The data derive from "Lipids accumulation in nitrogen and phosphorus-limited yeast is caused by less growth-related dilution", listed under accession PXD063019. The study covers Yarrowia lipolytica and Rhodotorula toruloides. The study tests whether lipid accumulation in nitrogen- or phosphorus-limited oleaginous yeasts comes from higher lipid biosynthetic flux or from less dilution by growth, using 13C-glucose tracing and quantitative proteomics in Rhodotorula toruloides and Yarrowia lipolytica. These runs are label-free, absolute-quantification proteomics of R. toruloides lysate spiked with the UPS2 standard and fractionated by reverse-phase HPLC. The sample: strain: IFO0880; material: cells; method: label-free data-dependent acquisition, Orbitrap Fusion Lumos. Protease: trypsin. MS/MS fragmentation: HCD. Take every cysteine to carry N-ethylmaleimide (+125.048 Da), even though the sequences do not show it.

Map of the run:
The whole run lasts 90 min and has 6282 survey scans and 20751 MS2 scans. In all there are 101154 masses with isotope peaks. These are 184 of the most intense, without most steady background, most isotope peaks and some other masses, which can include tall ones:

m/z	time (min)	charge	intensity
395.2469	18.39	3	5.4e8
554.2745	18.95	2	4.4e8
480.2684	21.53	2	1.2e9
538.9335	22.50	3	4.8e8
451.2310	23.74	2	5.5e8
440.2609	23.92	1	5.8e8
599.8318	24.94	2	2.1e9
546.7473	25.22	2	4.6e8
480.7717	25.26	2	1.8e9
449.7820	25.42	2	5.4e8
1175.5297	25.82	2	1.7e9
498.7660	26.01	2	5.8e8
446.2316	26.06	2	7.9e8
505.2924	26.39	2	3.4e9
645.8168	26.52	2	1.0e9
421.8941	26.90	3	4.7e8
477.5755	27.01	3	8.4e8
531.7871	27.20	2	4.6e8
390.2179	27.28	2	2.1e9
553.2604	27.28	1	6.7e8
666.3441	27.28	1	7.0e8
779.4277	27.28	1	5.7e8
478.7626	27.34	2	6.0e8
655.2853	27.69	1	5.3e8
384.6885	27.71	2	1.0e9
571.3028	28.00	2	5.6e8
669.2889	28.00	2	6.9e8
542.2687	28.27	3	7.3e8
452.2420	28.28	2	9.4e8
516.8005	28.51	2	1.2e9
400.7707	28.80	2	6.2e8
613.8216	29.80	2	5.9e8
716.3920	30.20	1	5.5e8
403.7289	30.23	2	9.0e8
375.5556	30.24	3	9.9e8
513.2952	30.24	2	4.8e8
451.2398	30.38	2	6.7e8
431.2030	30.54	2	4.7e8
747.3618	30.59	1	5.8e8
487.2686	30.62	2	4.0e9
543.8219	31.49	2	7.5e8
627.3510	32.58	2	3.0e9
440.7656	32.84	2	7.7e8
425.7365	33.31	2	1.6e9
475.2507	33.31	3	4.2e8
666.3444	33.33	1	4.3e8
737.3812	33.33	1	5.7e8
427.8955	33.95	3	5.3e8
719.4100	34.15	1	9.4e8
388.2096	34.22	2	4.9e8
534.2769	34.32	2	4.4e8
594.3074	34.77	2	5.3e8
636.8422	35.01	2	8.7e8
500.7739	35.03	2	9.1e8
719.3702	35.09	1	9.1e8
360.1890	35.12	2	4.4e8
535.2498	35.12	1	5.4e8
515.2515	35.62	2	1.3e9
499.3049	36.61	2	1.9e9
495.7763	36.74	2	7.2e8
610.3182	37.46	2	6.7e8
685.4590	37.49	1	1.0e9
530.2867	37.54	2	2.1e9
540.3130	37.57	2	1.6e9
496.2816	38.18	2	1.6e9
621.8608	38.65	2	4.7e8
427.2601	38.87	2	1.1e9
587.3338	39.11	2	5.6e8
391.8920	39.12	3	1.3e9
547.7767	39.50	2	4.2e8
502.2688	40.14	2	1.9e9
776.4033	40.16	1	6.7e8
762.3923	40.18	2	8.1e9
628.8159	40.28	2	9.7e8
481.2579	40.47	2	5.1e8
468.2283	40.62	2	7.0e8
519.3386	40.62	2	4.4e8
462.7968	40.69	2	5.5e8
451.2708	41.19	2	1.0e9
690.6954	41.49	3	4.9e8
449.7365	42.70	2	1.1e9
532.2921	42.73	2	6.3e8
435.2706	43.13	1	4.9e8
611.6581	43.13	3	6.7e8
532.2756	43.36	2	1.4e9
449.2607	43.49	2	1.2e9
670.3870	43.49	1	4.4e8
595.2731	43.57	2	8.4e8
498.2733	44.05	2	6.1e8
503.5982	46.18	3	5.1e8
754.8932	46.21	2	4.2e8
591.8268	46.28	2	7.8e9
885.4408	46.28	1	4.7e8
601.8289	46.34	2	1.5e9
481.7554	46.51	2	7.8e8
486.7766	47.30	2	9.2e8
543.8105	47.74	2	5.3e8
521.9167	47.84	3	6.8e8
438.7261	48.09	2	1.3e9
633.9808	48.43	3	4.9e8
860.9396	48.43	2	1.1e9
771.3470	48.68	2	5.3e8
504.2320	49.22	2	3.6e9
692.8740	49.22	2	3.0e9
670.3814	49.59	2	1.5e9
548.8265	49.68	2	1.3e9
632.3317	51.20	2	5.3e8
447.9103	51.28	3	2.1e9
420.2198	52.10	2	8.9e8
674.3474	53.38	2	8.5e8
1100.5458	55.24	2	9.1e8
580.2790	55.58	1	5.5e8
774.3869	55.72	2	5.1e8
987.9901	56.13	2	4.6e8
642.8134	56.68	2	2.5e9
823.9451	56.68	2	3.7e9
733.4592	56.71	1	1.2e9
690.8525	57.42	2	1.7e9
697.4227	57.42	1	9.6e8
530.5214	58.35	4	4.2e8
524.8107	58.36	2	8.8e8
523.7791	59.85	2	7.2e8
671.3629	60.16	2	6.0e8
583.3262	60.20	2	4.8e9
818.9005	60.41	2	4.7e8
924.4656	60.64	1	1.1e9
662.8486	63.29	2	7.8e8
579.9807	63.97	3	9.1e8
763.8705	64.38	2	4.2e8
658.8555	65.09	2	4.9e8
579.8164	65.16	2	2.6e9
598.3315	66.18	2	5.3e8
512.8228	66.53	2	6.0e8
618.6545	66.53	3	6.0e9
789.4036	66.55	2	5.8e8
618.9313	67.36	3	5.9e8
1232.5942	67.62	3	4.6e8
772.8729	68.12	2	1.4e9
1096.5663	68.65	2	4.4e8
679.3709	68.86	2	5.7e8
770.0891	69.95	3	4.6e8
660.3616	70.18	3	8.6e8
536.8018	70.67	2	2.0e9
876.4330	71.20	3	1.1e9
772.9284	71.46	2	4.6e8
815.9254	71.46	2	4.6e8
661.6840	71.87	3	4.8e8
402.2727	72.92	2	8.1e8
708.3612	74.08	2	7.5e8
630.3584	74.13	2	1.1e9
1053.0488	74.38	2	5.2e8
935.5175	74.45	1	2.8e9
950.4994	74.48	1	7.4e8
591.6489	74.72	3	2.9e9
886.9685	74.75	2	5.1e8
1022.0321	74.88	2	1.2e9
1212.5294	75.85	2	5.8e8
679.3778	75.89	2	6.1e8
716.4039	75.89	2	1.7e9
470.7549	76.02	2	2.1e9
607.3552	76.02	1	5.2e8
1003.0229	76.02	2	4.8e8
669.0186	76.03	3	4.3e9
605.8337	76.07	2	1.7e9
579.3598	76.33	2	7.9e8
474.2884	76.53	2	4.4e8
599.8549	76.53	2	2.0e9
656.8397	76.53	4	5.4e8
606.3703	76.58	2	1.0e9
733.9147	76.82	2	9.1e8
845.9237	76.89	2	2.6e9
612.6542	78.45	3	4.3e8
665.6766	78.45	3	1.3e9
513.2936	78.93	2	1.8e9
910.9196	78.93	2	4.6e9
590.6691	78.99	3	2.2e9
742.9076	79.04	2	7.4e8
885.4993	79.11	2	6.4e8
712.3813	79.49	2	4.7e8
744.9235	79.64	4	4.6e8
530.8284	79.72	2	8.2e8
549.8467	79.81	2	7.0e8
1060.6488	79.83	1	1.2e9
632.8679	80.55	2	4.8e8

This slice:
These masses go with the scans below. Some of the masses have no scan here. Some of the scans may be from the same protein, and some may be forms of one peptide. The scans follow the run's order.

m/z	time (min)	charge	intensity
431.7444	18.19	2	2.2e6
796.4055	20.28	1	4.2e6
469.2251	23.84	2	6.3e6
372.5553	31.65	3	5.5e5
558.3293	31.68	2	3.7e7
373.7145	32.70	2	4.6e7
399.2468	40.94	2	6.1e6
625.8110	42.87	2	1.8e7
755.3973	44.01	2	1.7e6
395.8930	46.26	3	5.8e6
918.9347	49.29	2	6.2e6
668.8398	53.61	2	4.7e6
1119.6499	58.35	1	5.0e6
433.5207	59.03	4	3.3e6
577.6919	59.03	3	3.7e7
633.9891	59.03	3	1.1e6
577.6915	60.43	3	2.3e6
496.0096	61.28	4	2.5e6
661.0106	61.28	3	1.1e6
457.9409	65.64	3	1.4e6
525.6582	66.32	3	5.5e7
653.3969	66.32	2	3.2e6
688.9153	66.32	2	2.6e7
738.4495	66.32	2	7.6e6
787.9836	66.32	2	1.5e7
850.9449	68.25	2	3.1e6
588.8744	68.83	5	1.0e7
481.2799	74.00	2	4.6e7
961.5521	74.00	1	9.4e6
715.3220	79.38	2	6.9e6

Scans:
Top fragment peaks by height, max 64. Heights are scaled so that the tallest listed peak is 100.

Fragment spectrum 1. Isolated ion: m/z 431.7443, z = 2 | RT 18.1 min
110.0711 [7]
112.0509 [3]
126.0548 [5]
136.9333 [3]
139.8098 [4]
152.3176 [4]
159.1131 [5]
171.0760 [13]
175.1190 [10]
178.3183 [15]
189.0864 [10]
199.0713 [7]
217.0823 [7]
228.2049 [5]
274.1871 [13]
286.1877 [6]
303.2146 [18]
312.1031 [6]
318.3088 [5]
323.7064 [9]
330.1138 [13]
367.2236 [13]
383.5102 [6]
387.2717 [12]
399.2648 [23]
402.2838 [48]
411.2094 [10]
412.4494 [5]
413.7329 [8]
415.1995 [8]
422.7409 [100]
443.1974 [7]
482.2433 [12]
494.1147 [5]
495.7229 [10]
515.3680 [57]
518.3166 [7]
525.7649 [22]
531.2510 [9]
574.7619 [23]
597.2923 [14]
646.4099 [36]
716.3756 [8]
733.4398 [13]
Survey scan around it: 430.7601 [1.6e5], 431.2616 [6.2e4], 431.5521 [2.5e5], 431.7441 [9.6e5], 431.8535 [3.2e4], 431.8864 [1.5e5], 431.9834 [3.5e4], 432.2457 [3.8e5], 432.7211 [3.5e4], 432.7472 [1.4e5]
Peaks accounted for:
ion	m/z
y2 +RK	303.21
y3 +V	402.28
y4 +I	515.37
y5 +M	646.41
y5(2+)	323.71
y6 +S	733.44
y6(2+)	367.22
b2 +ES	217.08
b6	716.38
y2-NH3	286.19
b2-H2O	199.07
b3-H2O	330.11
b4-H2O	443.20
a2	189.09
prec-H2O(2+)	422.74
Suggested sequence: ESMIVRK, 95%

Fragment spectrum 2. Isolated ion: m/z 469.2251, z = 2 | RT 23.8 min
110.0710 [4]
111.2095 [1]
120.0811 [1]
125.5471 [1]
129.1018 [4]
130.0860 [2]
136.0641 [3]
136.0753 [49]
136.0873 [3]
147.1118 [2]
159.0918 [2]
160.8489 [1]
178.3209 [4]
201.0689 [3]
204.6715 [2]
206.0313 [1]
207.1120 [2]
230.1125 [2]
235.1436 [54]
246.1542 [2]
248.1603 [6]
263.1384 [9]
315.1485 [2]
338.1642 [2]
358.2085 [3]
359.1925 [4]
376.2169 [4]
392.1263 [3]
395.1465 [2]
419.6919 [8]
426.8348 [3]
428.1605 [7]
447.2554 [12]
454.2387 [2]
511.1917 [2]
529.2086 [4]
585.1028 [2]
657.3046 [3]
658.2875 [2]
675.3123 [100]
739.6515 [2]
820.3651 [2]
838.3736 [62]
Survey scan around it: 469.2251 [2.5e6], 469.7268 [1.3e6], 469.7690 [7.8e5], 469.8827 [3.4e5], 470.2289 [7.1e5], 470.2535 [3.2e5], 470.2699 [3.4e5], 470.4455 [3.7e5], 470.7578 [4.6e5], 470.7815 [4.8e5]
Peaks accounted for:
ion	m/z
y1 +K	147.11
y2 +T	248.16
y3 +Q	376.22
y4 +A	447.26
y5 +C	675.31
y6 +Y	838.37
y6(2+)	419.69
b2 +VY	263.14
y1-H2O	129.10
y1-NH3	130.09
y3-H2O	358.21
y3-NH3	359.19
y5-H2O	657.30
y5-NH3	658.29
y6-H2O	820.37
a2	235.14
QT internal	230.11
YC internal	392.13
CAQ internal	428.16
CAQT internal	529.21
Y immonium	136.08
Suggested sequence: VYCAQTK, 99%

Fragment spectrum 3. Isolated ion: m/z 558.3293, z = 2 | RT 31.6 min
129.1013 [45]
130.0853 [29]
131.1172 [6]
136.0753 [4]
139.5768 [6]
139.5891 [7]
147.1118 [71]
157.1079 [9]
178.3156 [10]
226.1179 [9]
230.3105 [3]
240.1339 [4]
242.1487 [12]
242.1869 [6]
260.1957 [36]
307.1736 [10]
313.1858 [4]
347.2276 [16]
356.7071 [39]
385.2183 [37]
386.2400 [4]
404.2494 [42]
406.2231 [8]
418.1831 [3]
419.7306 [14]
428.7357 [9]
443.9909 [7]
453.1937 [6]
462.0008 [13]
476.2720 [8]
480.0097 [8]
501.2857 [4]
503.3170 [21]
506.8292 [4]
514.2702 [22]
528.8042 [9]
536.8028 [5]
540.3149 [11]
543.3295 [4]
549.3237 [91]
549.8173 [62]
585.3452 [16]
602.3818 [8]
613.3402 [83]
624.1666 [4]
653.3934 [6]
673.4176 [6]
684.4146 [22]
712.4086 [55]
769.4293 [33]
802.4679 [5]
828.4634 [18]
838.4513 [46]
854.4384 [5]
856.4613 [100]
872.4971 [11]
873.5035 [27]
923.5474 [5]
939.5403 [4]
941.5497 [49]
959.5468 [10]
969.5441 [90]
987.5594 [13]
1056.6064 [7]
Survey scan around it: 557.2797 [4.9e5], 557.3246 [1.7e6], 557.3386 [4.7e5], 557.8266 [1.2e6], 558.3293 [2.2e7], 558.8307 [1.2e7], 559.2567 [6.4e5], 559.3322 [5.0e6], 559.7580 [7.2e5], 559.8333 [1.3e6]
Peaks accounted for:
ion	m/z
y1 +K	147.11
y2 +L	260.20
y3 +S	347.23
y4 +G	404.25
y5 +V	503.32
y6 +V	602.38
y7 +A	673.42
y11	959.55
b6	514.27
b7 +V	613.34
b7(2+)	307.17
b8 +V	712.41
b8(2+)	356.71
b9 +G	769.43
b9(2+)	385.22
b10 +S	856.46
b10(2+)	428.74
b11 +L	969.54
y1-H2O	129.10
y1-NH3	130.09
y2-H2O	242.19
y4-H2O	386.24
b10-H2O	838.45
b10-H2O(2+)	419.73
b11-H2O(2+)	476.27
a7	585.35
a8	684.41
a10	828.46
a11	941.55
prec-H2O(2+)	549.32
prec-NH3(2+)	549.82
AAV internal	242.15
AAAV internal	313.19
Suggested sequence: RGSAAAVVGSLK, 99%

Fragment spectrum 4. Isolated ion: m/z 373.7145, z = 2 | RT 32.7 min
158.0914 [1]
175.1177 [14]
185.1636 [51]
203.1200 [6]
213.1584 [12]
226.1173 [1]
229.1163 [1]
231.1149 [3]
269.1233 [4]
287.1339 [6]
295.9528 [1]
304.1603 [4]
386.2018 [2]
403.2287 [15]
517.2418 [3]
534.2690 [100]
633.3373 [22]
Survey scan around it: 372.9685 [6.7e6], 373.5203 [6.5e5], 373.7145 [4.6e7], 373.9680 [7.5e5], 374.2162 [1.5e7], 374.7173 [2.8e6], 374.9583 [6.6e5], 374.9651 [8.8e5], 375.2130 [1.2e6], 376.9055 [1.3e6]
Peaks accounted for: none
Suggested sequence: no reliable match

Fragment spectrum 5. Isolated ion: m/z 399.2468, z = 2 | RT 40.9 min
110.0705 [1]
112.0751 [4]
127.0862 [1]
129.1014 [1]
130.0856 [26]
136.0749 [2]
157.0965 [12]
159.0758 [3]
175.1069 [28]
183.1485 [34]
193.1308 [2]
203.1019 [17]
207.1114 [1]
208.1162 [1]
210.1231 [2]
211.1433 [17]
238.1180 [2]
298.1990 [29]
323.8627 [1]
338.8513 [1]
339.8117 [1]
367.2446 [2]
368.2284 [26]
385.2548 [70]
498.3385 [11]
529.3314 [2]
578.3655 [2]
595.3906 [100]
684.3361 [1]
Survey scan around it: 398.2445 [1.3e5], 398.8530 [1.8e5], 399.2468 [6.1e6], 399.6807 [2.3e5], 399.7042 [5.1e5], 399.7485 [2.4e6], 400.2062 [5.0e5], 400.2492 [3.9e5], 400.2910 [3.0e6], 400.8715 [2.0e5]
Peaks accounted for:
ion	m/z
y3 +PIR	385.25
y4 +L	498.34
y5 +P	595.39
y5(2+)	298.20
b2 +TT	203.10
y3-H2O	367.24
y3-NH3	368.23
y5-NH3	578.37
a2	175.11
PL-CO internal	183.15
PL internal	211.14
Suggested sequence: TTPLPIR, 60%; something unlisted, 40%

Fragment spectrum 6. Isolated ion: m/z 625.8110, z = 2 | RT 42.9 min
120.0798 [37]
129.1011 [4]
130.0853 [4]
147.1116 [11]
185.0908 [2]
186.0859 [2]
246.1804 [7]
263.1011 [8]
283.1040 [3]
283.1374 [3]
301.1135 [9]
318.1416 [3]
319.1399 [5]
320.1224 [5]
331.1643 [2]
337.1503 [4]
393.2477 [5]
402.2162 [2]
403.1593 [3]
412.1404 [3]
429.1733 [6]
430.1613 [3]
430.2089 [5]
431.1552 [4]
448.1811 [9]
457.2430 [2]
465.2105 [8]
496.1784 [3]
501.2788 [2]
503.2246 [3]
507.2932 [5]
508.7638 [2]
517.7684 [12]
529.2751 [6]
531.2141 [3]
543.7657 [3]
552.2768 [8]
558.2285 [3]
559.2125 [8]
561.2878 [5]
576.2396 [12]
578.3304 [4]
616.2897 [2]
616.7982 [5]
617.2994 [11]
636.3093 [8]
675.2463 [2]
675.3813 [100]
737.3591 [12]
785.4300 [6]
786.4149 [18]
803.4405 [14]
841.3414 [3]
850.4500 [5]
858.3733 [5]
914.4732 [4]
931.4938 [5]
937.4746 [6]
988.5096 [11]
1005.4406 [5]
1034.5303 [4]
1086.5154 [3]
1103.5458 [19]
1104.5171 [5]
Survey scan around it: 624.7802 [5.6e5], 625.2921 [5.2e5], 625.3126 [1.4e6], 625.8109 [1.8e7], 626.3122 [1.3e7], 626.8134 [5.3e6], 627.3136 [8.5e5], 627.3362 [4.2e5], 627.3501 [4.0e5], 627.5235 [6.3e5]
Peaks accounted for:
ion	m/z
y1 +K	147.11
y2 +V	246.18
y3 +F	393.25
y4 +N	507.29
y5 +A	578.33
y6 +P	675.38
y7 +Q	803.44
y8 +Q	931.49
y9 +G	988.51
y10 +N[Deamidated]	1103.55
y10(2+)	552.28
b2 +FN[Deamidated]	263.10
b3 +G	320.12
b4 +Q	448.18
b5 +Q	576.24
b8 +PAN	858.37
b9 +F	1005.44
b10 +V	1104.52
y1-H2O	129.10
y1-NH3	130.09
y7-NH3	786.41
y8-NH3	914.47
y10-NH3(2+)	543.77
b4-NH3	431.16
b5-H2O	558.23
b5-NH3	559.21
b8-NH3	841.34
prec-H2O(2+)	616.80
prec-NH3(2+)	617.30
GQ internal	186.09
PAN internal	283.14
N[Deamidated]GQ internal	301.11
N[Deamidated]GQQ internal	429.17
PANF internal	430.21
PANFV internal	529.28
F immonium	120.08
Suggested sequence: FN[Deamidated]GQQPANFVK, 99%

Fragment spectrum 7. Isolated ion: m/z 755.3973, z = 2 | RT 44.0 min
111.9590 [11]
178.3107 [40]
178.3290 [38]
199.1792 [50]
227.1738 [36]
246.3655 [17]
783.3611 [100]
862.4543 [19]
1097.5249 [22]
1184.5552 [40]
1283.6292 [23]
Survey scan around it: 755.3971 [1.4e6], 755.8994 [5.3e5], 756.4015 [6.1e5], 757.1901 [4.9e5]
Peaks accounted for:
ion	m/z
y6	783.36
y9 +NSI	1097.52
y10 +S	1184.56
y11 +V	1283.63
b2 +LI	227.17
a2	199.18
Suggested sequence: LIVSNSIPQEEH[Oxidation]K, 35%; something unlisted, 65%

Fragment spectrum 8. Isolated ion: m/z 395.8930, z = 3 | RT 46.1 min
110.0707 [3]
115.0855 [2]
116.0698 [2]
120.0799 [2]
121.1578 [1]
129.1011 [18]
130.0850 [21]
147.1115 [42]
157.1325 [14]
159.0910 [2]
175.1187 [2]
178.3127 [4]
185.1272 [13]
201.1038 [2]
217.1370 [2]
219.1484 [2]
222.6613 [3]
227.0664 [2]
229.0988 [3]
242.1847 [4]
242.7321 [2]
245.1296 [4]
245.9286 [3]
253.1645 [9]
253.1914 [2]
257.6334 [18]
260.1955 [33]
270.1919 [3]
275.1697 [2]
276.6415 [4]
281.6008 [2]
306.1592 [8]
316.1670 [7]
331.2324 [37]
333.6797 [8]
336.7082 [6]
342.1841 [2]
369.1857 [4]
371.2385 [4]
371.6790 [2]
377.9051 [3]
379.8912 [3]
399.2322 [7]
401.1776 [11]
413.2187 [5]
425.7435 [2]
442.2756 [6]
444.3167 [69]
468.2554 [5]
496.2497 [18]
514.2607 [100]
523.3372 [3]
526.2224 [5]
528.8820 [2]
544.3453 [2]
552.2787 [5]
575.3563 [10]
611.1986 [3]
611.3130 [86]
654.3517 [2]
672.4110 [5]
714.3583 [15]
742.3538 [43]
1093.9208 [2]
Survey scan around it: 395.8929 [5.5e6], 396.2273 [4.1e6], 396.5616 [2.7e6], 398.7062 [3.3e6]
Peaks accounted for:
ion	m/z
y1 +K	147.11
y2 +I	260.20
y3 +A	331.23
y4 +L	444.32
y4(2+)	222.66
y5 +M	575.36
y6 +P	672.41
y6(2+)	336.71
b2 +IR	270.19
b3 +E	399.23
b4 +D	514.26
b4(2+)	257.63
b5 +P	611.31
b5(2+)	306.16
b6 +M	742.35
b6(2+)	371.68
y1-H2O	129.10
y1-NH3	130.09
y2-H2O	242.18
b2-NH3	253.16
b4-H2O	496.25
a3	371.24
a6	714.36
LA-CO internal	157.13
LA internal	185.13
PM-CO internal	201.10
ML-CO internal	217.14
PM internal	229.10
ML internal	245.13
MLA internal	316.17
PML internal	342.18
RED internal	401.18
PMLA internal	413.22
Suggested sequence: IREDPMLAIK, 99%

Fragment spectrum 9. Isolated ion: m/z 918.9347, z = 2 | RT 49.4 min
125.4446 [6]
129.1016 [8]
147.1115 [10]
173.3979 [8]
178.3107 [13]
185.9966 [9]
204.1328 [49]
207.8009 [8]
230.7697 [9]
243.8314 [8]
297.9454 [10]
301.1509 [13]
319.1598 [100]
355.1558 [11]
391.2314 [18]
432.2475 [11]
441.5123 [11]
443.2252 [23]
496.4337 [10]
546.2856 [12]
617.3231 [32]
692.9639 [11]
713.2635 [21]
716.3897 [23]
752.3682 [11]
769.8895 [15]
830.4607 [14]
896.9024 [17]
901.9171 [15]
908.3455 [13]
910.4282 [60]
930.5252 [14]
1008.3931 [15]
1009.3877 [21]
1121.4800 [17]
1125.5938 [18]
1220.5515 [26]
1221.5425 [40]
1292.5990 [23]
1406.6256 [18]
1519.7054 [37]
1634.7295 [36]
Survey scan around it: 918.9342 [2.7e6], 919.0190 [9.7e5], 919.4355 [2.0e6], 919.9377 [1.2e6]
Peaks accounted for:
ion	m/z
y1 +K	147.11
y2 +G	204.13
y3 +D	319.16
y4 +I	432.25
y5 +N	546.29
y6 +A	617.32
y7 +V	716.39
y9 +TI	930.53
b7	713.26
b10 +GHT	1008.39
b11 +I	1121.48
b12 +V	1220.55
y1-H2O	129.10
y3-H2O	301.15
prec-NH3(2+)	910.43
Suggested sequence: CAGGNNAGHTIVANIDGK, 99%

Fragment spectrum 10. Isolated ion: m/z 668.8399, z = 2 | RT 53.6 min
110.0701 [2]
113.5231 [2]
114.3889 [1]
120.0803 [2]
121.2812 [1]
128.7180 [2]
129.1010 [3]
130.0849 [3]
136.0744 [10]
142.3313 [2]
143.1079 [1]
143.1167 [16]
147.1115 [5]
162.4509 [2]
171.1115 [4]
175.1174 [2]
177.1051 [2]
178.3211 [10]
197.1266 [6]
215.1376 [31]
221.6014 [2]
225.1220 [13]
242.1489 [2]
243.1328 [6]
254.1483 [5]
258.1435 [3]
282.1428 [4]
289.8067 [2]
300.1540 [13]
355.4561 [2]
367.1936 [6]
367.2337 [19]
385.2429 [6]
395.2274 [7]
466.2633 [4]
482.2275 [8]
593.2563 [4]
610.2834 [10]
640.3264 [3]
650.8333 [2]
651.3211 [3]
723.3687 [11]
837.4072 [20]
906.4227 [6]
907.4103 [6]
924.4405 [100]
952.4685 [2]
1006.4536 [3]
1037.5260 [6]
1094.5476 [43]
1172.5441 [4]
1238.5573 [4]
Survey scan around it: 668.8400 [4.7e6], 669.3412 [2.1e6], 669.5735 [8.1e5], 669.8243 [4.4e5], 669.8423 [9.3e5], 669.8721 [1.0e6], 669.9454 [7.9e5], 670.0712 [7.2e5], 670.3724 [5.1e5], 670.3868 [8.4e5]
Peaks accounted for:
ion	m/z
y1 +K	147.11
y3 +GY	367.19
y4 +N[Deamidated]	482.23
y5 +Q	610.28
y6 +L	723.37
y7 +N	837.41
y8 +S	924.44
y9 +I	1037.53
y10 +G	1094.55
b2 +EL	243.13
b3 +G	300.15
y1-H2O	129.10
y1-NH3	130.08
y5-NH3	593.26
y8-H2O	906.42
y8-NH3	907.41
b2-H2O	225.12
b3-H2O	282.14
b4-H2O	395.23
b9-H2O	952.47
b11-H2O	1172.54
a2	215.14
LG-CO internal	143.12
LG internal	171.11
LQ internal	242.15
GIS internal	258.14
Y immonium	136.07
Suggested sequence: ELGISNLQN[Deamidated]GYK, 99%

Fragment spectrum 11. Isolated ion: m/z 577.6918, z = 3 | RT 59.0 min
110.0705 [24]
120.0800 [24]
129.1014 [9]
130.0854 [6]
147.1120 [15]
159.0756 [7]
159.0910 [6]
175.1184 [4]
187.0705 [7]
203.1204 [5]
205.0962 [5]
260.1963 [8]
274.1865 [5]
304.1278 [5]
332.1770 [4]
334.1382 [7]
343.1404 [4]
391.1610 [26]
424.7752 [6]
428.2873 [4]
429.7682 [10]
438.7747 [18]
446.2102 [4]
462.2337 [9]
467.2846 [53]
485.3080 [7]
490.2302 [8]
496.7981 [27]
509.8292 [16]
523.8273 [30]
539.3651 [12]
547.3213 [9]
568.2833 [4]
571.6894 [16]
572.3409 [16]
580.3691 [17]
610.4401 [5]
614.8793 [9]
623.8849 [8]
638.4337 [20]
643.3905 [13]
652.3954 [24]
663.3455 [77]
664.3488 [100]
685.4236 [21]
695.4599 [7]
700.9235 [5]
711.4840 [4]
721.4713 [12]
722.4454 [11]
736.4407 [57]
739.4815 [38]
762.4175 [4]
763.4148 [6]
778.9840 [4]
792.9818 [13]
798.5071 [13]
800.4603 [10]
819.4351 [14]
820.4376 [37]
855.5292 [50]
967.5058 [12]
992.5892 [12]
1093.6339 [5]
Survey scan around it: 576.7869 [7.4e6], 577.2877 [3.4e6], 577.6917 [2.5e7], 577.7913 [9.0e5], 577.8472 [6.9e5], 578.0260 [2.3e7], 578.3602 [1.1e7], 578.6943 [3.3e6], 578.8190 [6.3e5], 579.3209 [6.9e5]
Peaks accounted for:
ion	m/z
y1 +K	147.11
y2 +L	260.20
y4 +PA	428.29
y5 +G	485.31
y6 +S	572.34
y7 +L	685.42
y8 +I	798.51
y9 +G	855.53
y10 +H	992.59
y10(2+)	496.80
y11 +T	1093.63
y11(2+)	547.32
b5	539.37
b6 +V	638.43
b7 +T	739.48
b8(2+) +H	438.77
b9(2+) +G	467.28
b10(2+) +I	523.83
b11(2+) +L	580.37
b12(2+) +S	623.88
b13(2+) +G	652.40
b14(2+) +P	700.92
b15(2+) +A	736.44
b16(2+) +L	792.98
y1-H2O	129.10
y1-NH3	130.09
y16-H2O(2+)	778.98
b2-NH3(2+)	120.08
b7-H2O	721.47
b8-H2O(2+)	429.77
b12-H2O(2+)	614.88
b13-H2O(2+)	643.39
a6	610.44
a7	711.48
prec-H2O(3+)	571.69
H immonium	110.07
Suggested sequence: RVVALVTHGILSGPALK, 99%

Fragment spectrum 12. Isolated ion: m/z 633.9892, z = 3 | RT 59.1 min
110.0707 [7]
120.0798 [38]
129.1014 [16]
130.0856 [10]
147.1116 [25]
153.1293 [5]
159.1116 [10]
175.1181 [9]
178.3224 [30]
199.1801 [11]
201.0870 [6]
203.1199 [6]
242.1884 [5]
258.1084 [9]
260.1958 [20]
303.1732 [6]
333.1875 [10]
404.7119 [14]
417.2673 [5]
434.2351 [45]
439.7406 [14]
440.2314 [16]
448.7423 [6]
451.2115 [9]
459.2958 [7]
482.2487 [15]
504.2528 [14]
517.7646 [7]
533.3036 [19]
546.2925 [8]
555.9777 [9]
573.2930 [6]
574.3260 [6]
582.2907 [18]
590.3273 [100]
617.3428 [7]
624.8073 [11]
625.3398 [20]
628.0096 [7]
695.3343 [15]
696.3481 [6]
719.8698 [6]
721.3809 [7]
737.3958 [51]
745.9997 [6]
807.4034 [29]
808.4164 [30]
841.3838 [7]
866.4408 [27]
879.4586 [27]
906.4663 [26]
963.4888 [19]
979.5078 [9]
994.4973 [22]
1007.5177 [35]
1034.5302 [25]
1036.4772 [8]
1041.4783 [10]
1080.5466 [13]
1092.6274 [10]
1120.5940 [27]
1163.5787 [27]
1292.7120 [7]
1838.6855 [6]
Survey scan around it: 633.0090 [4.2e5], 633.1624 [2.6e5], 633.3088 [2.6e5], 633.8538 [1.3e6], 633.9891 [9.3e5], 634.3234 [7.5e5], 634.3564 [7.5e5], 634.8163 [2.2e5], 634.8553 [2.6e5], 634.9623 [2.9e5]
Peaks accounted for:
ion	m/z
y1 +R	175.12
y3 +TG	333.19
y4 +T	434.24
y5 +V	533.30
y6 +G	590.33
y7 +F	737.40
y8 +E	866.44
y10 +GA	994.50
b7	807.40
b8 +V	906.47
b9 +G	963.49
b9(2+)	482.25
b10 +A	1034.53
b10(2+)	517.76
b11 +E	1163.58
b11(2+)	582.29
y6-NH3	573.29
AE internal	201.09
QE internal	258.11
H immonium	110.07
F immonium	120.08
Suggested sequence: IGEHLQEVGAEFGVTTGR, 99%

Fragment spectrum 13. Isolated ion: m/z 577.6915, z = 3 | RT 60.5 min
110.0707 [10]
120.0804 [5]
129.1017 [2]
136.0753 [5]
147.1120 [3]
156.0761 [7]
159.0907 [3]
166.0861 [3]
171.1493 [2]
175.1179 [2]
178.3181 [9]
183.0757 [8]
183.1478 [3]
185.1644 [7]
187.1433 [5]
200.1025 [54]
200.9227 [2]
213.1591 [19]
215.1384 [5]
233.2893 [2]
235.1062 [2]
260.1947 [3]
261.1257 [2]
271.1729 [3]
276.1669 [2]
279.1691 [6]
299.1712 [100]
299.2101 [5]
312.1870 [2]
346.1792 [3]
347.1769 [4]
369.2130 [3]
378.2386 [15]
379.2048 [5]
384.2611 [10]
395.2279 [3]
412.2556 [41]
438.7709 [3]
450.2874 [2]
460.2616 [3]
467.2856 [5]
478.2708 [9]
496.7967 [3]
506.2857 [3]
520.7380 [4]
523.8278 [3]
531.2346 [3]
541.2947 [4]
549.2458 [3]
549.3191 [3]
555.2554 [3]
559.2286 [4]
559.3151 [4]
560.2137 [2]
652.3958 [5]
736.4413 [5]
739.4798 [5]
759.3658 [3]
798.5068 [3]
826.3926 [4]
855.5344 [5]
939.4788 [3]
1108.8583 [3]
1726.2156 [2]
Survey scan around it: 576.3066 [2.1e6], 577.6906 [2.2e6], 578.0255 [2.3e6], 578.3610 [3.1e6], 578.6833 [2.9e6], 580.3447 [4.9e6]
The same precursor as scan 11. Recurring here: scan 11's b10(2+), b13(2+), b15(2+), y1, y2, y8, y9 and y10(2+).
Peaks accounted for:
ion	m/z
y1 +K	147.11
y2 +L	260.19
y8	798.51
y9 +G	855.53
y10(2+) +H	496.80
b7	739.48
b8(2+) +H	438.77
b9(2+) +G	467.29
b10(2+) +I	523.83
b13(2+) +LSG	652.40
b15(2+) +PA	736.44
y1-H2O	129.10
b2-NH3(2+)	120.08
H immonium	110.07
Suggested sequence: RVVALVTHGILSGPALK, 90%

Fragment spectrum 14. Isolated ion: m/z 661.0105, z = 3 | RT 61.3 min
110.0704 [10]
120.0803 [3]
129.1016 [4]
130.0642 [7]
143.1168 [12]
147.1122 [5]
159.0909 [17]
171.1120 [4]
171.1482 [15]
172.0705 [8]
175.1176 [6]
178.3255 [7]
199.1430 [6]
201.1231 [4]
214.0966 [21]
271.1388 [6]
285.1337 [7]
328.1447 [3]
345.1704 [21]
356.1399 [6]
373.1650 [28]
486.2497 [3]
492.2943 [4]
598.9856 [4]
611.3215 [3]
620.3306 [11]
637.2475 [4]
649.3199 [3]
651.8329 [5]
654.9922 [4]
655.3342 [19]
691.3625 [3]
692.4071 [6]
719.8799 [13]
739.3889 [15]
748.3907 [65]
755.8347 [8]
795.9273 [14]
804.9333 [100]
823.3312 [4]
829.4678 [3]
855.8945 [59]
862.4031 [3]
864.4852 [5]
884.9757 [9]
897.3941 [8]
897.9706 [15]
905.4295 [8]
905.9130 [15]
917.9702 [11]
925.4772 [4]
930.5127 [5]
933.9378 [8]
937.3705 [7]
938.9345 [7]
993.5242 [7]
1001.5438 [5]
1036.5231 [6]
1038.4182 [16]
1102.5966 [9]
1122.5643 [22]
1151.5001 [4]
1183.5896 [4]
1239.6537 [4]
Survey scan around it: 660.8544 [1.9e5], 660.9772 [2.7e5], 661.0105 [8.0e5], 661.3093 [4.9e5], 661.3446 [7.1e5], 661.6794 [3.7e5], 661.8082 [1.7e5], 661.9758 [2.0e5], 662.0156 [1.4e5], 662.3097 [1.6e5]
Peaks accounted for:
ion	m/z
y1 +R	175.12
y4 +VFA	492.29
y6 +TV	692.41
y7 +H	829.47
y8 +T	930.51
y9 +A	1001.54
y10 +T	1102.60
y11 +H	1239.65
y11(2+)	620.33
y13(2+) +AA	691.36
y14(2+) +G	719.88
y15(2+) +G	748.39
y16(2+) +I	804.93
y17(2+) +W	897.97
y17(3+)	598.99
b2 +WW	373.17
b3 +I	486.25
y11-H2O(2+)	611.32
y15-H2O(2+)	739.39
y16-H2O(2+)	795.93
a2	345.17
prec-NH3(3+)	655.33
IG-CO internal	143.12
IG internal	171.11
VV-CO internal	171.15
VV internal	199.14
TV internal	201.12
H immonium	110.07
F immonium	120.08
W immonium	159.09
Suggested sequence: WWIGGAAHTATHTVVFAR, 99%

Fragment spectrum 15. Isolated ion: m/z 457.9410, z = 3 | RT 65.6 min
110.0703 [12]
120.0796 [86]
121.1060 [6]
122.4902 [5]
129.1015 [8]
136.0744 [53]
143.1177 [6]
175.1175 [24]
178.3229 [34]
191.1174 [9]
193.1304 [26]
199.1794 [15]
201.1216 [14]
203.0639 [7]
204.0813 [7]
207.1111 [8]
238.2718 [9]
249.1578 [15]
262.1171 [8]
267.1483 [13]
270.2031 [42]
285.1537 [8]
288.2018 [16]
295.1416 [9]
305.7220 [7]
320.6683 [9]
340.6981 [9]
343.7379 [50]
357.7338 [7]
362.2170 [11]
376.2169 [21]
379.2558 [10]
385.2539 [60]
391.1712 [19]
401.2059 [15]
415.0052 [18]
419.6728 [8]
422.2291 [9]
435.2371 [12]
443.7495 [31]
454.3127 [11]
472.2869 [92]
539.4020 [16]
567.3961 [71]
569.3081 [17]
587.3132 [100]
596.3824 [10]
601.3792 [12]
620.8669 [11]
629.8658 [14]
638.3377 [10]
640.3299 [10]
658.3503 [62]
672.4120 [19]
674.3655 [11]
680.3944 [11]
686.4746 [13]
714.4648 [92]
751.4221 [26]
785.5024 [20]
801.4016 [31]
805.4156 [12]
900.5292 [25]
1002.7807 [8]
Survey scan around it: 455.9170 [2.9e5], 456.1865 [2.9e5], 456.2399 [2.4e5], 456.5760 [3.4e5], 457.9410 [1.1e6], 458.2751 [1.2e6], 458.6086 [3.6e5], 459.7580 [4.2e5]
Peaks accounted for:
ion	m/z
y1 +R	175.12
y2 +L	288.20
y3 +P	385.25
y3(2+)	193.13
y4 +S	472.29
y5 +D	587.31
y6 +A	658.35
y7 +F	805.42
y11(2+)	629.87
b4	454.31
b5 +L	567.40
b6 +F	714.46
b6(2+)	357.73
b7 +A	785.50
b8 +D	900.53
y5-H2O	569.31
y5-H2O(2+)	285.15
a2	199.18
a5	539.40
DS internal	203.06
F immonium	120.08
Suggested sequence: LIRALFADSPLR, 99%

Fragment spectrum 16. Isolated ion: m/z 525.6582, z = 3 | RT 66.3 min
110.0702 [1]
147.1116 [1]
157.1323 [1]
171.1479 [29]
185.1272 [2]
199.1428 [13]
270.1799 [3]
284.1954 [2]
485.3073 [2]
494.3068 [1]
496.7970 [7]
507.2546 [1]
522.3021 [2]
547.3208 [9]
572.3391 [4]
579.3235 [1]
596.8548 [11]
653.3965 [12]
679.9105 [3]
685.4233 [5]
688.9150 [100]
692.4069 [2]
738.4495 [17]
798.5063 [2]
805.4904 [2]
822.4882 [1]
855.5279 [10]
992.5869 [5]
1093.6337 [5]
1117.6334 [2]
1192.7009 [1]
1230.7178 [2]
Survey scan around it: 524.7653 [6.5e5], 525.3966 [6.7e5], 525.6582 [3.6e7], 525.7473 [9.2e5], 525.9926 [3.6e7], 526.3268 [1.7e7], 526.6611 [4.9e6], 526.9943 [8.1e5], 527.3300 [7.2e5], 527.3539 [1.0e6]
Against scan 13, this peptide measures about 156.10 Da lighter. The peaks in common include that scan's y1, y8, y9 and y10(2+).
Peaks accounted for:
ion	m/z
y1 +K	147.11
y5	485.31
y6 +S	572.34
y7 +L	685.42
y8 +I	798.51
y9 +G	855.53
y10 +H	992.59
y10(2+)	496.80
y11 +T	1093.63
y11(2+)	547.32
y12 +V	1192.70
y12(2+)	596.85
y13(2+) +L	653.40
y14(2+) +A	688.92
y15(2+) +V	738.45
b2 +VV	199.14
b3 +A	270.18
y14-H2O(2+)	679.91
a2	171.15
AL-CO internal	157.13
AL internal	185.13
VAL internal	284.20
H immonium	110.07
Suggested sequence: VVALVTHGILSGPALK, 99%

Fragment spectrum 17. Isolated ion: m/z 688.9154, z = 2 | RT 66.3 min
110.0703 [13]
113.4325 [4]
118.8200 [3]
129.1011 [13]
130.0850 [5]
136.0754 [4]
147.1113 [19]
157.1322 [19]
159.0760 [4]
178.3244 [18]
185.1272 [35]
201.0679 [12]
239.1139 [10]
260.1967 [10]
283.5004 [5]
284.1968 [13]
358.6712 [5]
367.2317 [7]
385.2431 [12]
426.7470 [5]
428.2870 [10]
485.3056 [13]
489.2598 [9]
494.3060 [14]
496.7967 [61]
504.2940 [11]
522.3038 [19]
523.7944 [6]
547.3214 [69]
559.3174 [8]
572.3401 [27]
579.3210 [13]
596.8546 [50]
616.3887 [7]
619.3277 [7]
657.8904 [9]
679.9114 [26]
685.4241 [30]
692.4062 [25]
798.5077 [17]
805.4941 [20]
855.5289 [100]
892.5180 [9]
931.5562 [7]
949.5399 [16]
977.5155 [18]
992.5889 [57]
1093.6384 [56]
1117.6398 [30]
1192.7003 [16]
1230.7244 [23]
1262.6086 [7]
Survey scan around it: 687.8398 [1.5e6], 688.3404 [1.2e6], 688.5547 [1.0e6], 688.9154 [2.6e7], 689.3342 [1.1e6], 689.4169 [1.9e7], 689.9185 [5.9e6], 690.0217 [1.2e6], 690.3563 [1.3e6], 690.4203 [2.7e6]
Relative to scan 16, the neutral mass is about 198.14 Da lighter. The two peak together, so the shorter may have broken off the longer in the ion source. The peaks in common include that scan's y8, y9, y10, y10(2+), y11, y11(2+), y12 and y12(2+).
Peaks accounted for:
ion	m/z
y1 +K	147.11
y2 +L	260.20
y4 +PA	428.29
y5 +G	485.31
y6 +S	572.34
y7 +L	685.42
y8 +I	798.51
y9 +G	855.53
y10 +H	992.59
y10(2+)	496.80
y11 +T	1093.64
y11(2+)	547.32
y12 +V	1192.70
y12(2+)	596.85
b2 +AL	185.13
b3 +V	284.20
b4 +T	385.24
b5 +H	522.30
b6 +G	579.32
b7 +I	692.41
b8 +L	805.49
b9 +S	892.52
b10 +G	949.54
b11(2+) +P	523.79
b12 +A	1117.64
b12(2+)	559.32
b13 +L	1230.72
y1-H2O	129.10
y1-NH3	130.09
b4-H2O	367.23
b5-H2O	504.29
a2	157.13
a5	494.31
prec-H2O(2+)	679.91
TH internal	239.11
H immonium	110.07
Suggested sequence: ALVTHGILSGPALK, 99%

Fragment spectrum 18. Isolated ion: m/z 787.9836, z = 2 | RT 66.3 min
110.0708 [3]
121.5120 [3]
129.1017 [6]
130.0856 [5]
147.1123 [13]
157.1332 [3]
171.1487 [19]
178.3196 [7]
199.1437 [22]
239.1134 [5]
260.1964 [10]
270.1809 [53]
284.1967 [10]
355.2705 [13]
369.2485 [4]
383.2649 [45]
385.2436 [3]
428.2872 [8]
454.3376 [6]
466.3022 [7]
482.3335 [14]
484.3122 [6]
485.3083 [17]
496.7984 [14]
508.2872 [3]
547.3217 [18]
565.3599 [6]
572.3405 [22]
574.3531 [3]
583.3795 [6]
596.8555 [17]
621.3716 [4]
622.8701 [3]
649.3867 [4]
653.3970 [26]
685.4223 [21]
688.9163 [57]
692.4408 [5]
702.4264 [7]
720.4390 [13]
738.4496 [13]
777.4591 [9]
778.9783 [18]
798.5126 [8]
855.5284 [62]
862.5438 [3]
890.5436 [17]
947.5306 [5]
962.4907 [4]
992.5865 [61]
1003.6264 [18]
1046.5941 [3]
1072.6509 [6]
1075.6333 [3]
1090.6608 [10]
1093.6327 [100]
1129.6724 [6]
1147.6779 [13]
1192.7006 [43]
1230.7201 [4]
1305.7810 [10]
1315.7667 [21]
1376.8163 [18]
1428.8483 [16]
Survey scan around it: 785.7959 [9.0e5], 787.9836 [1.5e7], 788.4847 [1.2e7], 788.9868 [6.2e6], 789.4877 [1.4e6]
Same neutral mass as scan 16, in a different charge state and at about the same time. The peaks in common include that scan's y10(2+), y11, y11(2+), y12, y12(2+), y13(2+), y14(2+) and y15(2+).
Peaks accounted for:
ion	m/z
y1 +K	147.11
y2 +L	260.20
y4 +PA	428.29
y5 +G	485.31
y6 +S	572.34
y7 +L	685.42
y8 +I	798.51
y9 +G	855.53
y10 +H	992.59
y10(2+)	496.80
y11 +T	1093.63
y11(2+)	547.32
y12 +V	1192.70
y12(2+)	596.86
y13 +L	1305.78
y13(2+)	653.40
y14 +A	1376.82
y14(2+)	688.92
y15(2+) +V	738.45
b2 +VV	199.14
b3 +A	270.18
b4 +L	383.26
b5 +V	482.33
b6 +T	583.38
b7 +H	720.44
b8 +G	777.46
b9 +I	890.54
b10 +L	1003.63
b11 +S	1090.66
b12 +G	1147.68
b13(2+) +P	622.87
b14 +A	1315.77
b15 +L	1428.85
y1-H2O	129.10
y1-NH3	130.09
y11-H2O	1075.63
b7-H2O	702.43
b11-H2O	1072.65
b12-H2O	1129.67
b14-H2O(2+)	649.39
a2	171.15
a4	355.27
a5	454.34
a7	692.44
a9	862.54
prec-H2O(2+)	778.98
TH internal	239.11
VAL internal	284.20
ALVT internal	385.24
H immonium	110.07
Suggested sequence: VVALVTHGILSGPALK, 99%

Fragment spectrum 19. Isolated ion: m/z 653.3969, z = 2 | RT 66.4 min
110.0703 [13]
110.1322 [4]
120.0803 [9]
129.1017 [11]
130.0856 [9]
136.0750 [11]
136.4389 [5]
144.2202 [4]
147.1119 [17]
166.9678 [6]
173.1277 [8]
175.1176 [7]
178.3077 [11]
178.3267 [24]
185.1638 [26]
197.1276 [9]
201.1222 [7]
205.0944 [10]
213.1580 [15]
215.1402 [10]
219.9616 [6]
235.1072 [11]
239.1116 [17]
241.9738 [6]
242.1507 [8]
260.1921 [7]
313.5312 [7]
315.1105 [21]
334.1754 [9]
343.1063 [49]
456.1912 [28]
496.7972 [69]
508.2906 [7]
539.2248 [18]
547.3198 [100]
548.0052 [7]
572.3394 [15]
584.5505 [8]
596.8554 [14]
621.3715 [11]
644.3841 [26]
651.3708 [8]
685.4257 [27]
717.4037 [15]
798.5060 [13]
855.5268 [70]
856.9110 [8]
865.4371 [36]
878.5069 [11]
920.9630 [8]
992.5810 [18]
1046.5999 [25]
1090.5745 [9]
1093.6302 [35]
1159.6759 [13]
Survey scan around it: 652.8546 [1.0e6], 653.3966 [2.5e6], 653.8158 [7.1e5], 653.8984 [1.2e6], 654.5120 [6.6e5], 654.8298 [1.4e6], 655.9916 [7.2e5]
Compared with scan 17, this peptide measures about 71.04 Da lighter. The two peak together, so the shorter may have broken off the longer in the ion source. Recurring here: scan 17's y7, y8, y9, y10, y10(2+), y11, y11(2+) and y12(2+). Shifted by that mass: that scan's b3 to 213.16 (b2 here), b6 to 508.29 (b5 here), b7 to 621.37 (b6 here), b10 to 878.51 (b9 here), b12 to 1046.60 (b11 here).
Peaks accounted for:
ion	m/z
y1 +K	147.11
y2 +L	260.19
y6	572.34
y7 +L	685.43
y8 +I	798.51
y9 +G	855.53
y10 +H	992.58
y10(2+)	496.80
y11 +T	1093.63
y11(2+)	547.32
y12(2+) +V	596.86
b2 +LV	213.16
b5 +THG	508.29
b6 +I	621.37
b9 +LSG	878.51
b11 +PA	1046.60
b12 +L	1159.68
y1-H2O	129.10
y1-NH3	130.09
a2	185.16
prec-H2O(2+)	644.38
VT-CO internal	173.13
VT internal	201.12
TH internal	239.11
H immonium	110.07
Suggested sequence: LVTHGILSGPALK, 99%

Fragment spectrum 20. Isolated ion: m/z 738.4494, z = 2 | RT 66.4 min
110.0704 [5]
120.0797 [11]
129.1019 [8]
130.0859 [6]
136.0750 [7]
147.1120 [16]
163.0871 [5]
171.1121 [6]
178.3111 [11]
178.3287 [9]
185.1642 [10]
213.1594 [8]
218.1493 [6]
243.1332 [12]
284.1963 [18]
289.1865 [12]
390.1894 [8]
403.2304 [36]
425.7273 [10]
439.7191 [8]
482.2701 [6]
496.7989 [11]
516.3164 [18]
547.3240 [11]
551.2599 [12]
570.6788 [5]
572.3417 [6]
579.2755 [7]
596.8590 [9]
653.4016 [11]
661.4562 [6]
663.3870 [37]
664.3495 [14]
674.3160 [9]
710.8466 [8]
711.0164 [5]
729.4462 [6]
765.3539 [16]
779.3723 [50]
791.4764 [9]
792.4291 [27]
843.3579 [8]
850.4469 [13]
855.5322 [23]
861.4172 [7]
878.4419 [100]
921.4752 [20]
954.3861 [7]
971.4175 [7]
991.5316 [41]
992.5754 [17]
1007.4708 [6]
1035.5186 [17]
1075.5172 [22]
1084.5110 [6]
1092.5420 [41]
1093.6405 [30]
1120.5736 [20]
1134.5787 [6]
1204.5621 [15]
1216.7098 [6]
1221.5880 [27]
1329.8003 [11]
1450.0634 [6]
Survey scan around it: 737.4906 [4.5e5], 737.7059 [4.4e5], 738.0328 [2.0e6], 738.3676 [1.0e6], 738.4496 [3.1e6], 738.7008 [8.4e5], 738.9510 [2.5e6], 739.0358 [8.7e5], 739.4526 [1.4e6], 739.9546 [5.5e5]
Compared with scan 17, the neutral mass is about 99.07 Da heavier. The two peak together, so the shorter may have broken off the longer in the ion source. Shared peaks include scan 17's y1, y6, y9, y10, y10(2+), y11, y11(2+) and y12(2+). Moved by the same mass: that scan's b2 to 284.20 (b3 here), b7 to 791.48 (b8 here), b12 to 1216.71 (b13 here), b13 to 1329.80 (b14 here).
Peaks accounted for:
ion	m/z
y1 +K	147.11
y6	572.34
y9 +GIL	855.53
y10 +H	992.58
y10(2+)	496.80
y11 +T	1093.64
y11(2+)	547.32
y12(2+) +V	596.86
y13(2+) +L	653.40
b2 +VA	171.11
b3 +L	284.20
b8	791.48
b13	1216.71
b14 +L	1329.80
y1-H2O	129.10
y1-NH3	130.09
prec-H2O(2+)	729.45
H immonium	110.07
Suggested sequence: VALVTHGILSGPALK, 99%

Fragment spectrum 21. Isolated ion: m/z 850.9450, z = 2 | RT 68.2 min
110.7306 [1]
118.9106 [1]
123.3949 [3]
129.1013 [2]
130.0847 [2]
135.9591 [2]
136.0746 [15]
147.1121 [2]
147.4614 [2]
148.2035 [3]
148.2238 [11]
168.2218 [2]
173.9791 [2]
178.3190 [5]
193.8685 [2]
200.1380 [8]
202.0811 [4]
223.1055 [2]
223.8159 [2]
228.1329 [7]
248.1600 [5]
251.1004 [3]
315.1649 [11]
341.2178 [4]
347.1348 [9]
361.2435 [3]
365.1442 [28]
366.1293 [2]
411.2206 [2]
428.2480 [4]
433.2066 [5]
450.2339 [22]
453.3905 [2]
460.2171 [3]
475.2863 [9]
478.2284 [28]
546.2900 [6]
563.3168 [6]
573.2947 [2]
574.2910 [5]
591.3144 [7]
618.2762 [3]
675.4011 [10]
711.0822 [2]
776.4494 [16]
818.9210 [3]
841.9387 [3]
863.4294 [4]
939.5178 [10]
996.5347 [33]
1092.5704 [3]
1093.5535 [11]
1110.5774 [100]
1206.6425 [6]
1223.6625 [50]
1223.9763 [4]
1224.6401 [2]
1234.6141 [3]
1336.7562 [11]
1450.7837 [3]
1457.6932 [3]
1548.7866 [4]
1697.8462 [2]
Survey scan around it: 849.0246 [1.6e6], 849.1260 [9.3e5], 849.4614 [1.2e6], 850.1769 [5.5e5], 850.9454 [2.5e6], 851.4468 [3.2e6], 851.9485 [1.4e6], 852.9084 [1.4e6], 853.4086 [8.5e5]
Peaks accounted for:
ion	m/z
y1 +K	147.11
y2 +T	248.16
y3 +L	361.24
y4 +N	475.29
y6 +SL	675.40
y7 +T	776.45
y8 +Y	939.52
y9 +G	996.53
y10 +N	1110.58
y11 +I	1223.66
y13 +NL	1450.78
b2 +YS	251.10
b3 +N	365.14
b4 +L	478.23
b5 +I	591.31
y1-H2O	129.10
y1-NH3	130.08
y10-H2O	1092.57
y10-NH3	1093.55
y11-NH3	1206.64
b3-H2O	347.13
b4-H2O	460.22
b5-NH3	574.29
a2	223.11
a4	450.23
a5	563.32
prec-H2O(2+)	841.94
NL-CO internal	200.14
SN internal	202.08
NL internal	228.13
SNL internal	315.16
NLI internal	341.22
SNLI internal	428.25
Y immonium	136.07
Suggested sequence: YSNLINGYTSLNLTK, 99%

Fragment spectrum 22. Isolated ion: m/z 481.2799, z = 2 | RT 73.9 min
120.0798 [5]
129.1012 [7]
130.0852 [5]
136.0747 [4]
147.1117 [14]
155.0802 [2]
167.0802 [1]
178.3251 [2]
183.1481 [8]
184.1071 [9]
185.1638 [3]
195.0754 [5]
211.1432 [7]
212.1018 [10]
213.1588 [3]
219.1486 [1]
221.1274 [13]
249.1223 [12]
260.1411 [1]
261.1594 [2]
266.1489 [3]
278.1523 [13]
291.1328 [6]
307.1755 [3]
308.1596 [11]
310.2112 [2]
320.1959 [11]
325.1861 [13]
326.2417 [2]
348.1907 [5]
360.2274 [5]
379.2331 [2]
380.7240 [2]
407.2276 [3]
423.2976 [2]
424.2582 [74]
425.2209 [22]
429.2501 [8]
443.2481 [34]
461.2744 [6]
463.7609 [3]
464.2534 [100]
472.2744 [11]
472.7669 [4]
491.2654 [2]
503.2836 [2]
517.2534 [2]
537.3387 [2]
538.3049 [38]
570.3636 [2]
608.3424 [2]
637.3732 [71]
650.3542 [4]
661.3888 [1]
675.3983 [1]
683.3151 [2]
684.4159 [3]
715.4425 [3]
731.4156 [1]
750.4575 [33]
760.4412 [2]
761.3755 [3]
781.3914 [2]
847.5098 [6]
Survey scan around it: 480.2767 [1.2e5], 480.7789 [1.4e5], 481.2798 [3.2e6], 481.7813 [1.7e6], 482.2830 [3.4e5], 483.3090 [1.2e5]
Peaks accounted for:
ion	m/z
y1 +K	147.11
y2 +M	278.15
y3 +F	425.22
y4 +L	538.30
y5 +V	637.37
y6 +L	750.46
y7 +P	847.51
b2 +NP	212.10
b3 +L	325.19
b4 +V	424.26
b5 +L	537.34
y1-H2O	129.10
y1-NH3	130.09
y2-H2O	260.14
b2-NH3	195.08
b3-H2O	307.18
b3-NH3	308.16
b4-NH3	407.23
a2	184.11
prec-H2O(2+)	472.27
prec-NH3(2+)	472.77
PL-CO internal	183.15
LV-CO internal	185.16
PL internal	211.14
LV internal	213.16
LF internal	261.16
PLV internal	310.21
LVL internal	326.24
VLF internal	360.23
PLVL internal	423.30
VLFM internal	491.27
PLVLF internal	570.36
F immonium	120.08
Suggested sequence: NPLVLFMK, 99%

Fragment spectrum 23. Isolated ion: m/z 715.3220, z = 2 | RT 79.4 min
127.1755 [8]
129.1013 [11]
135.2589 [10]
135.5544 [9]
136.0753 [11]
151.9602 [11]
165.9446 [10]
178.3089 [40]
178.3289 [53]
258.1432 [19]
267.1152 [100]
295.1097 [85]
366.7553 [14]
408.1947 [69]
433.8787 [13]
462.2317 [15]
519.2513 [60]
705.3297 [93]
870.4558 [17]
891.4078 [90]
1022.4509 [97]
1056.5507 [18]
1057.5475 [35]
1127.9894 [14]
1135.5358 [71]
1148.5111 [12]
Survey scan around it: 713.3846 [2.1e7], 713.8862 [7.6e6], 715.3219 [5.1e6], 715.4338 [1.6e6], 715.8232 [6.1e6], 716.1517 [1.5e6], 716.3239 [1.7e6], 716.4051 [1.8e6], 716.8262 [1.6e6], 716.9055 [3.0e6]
Peaks accounted for:
ion	m/z
y5	462.23
y6 +G	519.25
y7 +W	705.33
y8 +W	891.41
y9 +M	1022.45
y10 +L	1135.54
b2 +MY	295.11
b3 +L	408.19
y1-H2O	129.10
a2	267.12
Y immonium	136.08
Suggested sequence: MYLMWWGGNSGK, 99%

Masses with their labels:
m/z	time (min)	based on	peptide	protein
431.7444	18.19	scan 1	ESMIVRK	Adenylosuccinate synthetase (A0A2T0AFH0)
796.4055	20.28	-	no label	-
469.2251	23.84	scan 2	VYCAQTK	Casein kinase II subunit beta (A0A2T0A1E3)
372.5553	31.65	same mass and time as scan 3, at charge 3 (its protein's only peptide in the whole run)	RGSAAAVVGSLK	RHTO0S04e03378g1_1 (A0A061ANY5) (rests on one peptide)
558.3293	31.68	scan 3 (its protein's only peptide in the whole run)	RGSAAAVVGSLK	RHTO0S04e03378g1_1 (A0A061ANY5) (rests on one peptide)
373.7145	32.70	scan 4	no label	-
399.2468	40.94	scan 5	TTPLPIR (uncertain)	Casein kinase II subunit beta (A0A2T0A1E3), if the peptide is right
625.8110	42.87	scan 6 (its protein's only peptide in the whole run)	FN[Deamidated]GQQPANFVK	BY PROTMAP: gi|472585843|gb|EMS23385.1| stress responsive alpha beta barrel domain protein [Rhodosporidium toruloides NP11] gi|647395763|emb|CDR37443.1| RHTO0S02e14950g1_1 [Rhodosporidium toruloides] (A0A0K3CDH5) (rests on one peptide)
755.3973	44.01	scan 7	LIVSNSIPQEEH[Oxidation]K (only a guess)	ribose-phosphate diphosphokinase (A0A061BFP0), if the peptide is right
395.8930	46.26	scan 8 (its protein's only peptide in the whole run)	IREDPMLAIK	Pre-mRNA splicing factor-domain containing protein (A0A2T0ABP1) (rests on one peptide)
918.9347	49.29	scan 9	CAGGNNAGHTIVANIDGK	Adenylosuccinate synthetase (A0A2T0AFH0)
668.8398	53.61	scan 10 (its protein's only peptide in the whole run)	ELGISNLQN[Deamidated]GYK	BY PROTMAP: gi|472588501|gb|EMS25973.1| glutamine synthetase [Rhodosporidium toruloides NP11] gi|647396293|emb|CDR38329.1| RHTO0S03e08306g1_1 [Rhodosporidium toruloides] (A0A0K3C755) (rests on one peptide)
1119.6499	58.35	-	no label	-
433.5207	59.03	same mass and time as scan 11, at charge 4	RVVALVTHGILSGPALK	ribose-phosphate diphosphokinase (A0A061BFP0)
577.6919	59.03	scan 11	RVVALVTHGILSGPALK	ribose-phosphate diphosphokinase (A0A061BFP0)
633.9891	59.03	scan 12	IGEHLQEVGAEFGVTTGR	Adenylosuccinate synthetase (A0A2T0AFH0)
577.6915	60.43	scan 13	RVVALVTHGILSGPALK	ribose-phosphate diphosphokinase (A0A061BFP0)
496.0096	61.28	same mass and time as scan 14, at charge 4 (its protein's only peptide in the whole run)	WWIGGAAHTATHTVVFAR	POX2 (rests on one peptide)
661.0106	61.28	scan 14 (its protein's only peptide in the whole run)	WWIGGAAHTATHTVVFAR	POX2 (rests on one peptide)
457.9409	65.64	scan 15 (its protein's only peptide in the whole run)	LIRALFADSPLR	BY PROTMAP: gi|342320357|gb|EGU12298.1| Proteophosphoglycan 5 [Rhodotorula glutinis ATCC 204091] (A0A0K3CPJ8) (rests on one peptide)
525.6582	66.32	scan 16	VVALVTHGILSGPALK	ribose-phosphate diphosphokinase (A0A061BFP0)
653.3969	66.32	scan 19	LVTHGILSGPALK	ribose-phosphate diphosphokinase (A0A061BFP0)
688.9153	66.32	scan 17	ALVTHGILSGPALK	ribose-phosphate diphosphokinase (A0A061BFP0)
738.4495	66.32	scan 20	VALVTHGILSGPALK	ribose-phosphate diphosphokinase (A0A061BFP0)
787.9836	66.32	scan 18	VVALVTHGILSGPALK	ribose-phosphate diphosphokinase (A0A061BFP0)
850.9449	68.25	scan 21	YSNLINGYTSLNLTK	Adenylosuccinate synthetase (A0A2T0AFH0)
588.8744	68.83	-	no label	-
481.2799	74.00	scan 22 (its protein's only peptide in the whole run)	NPLVLFMK	Monothiol glutaredoxin-5, mitochondrial (A0A061ALL5) (rests on one peptide)
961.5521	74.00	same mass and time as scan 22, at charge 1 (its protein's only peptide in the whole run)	NPLVLFMK	Monothiol glutaredoxin-5, mitochondrial (A0A061ALL5) (rests on one peptide)
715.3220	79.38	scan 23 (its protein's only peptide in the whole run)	MYLMWWGGNSGK	Probable methionine--tRNA ligase, mitochondrial (A0A0K3CHM2) (rests on one peptide)

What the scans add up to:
- Scans 1, 9, 12 and 21: 4 peptides of Adenylosuccinate synthetase (AAT19DRAFT_12170, A0A2T0AFH0). These scans cover residues 40-57, 293-310, 324-338 and 427-433 of its 435 residues.
- Scans 11, 13, 16, 17, 18, 19 and 20: 5 peptides of ribose-phosphate diphosphokinase (RHTO0S_20e01882g, A0A061BFP0). These scans cover residues 251-267 of its 365 residues. Scan 7 may belong here too.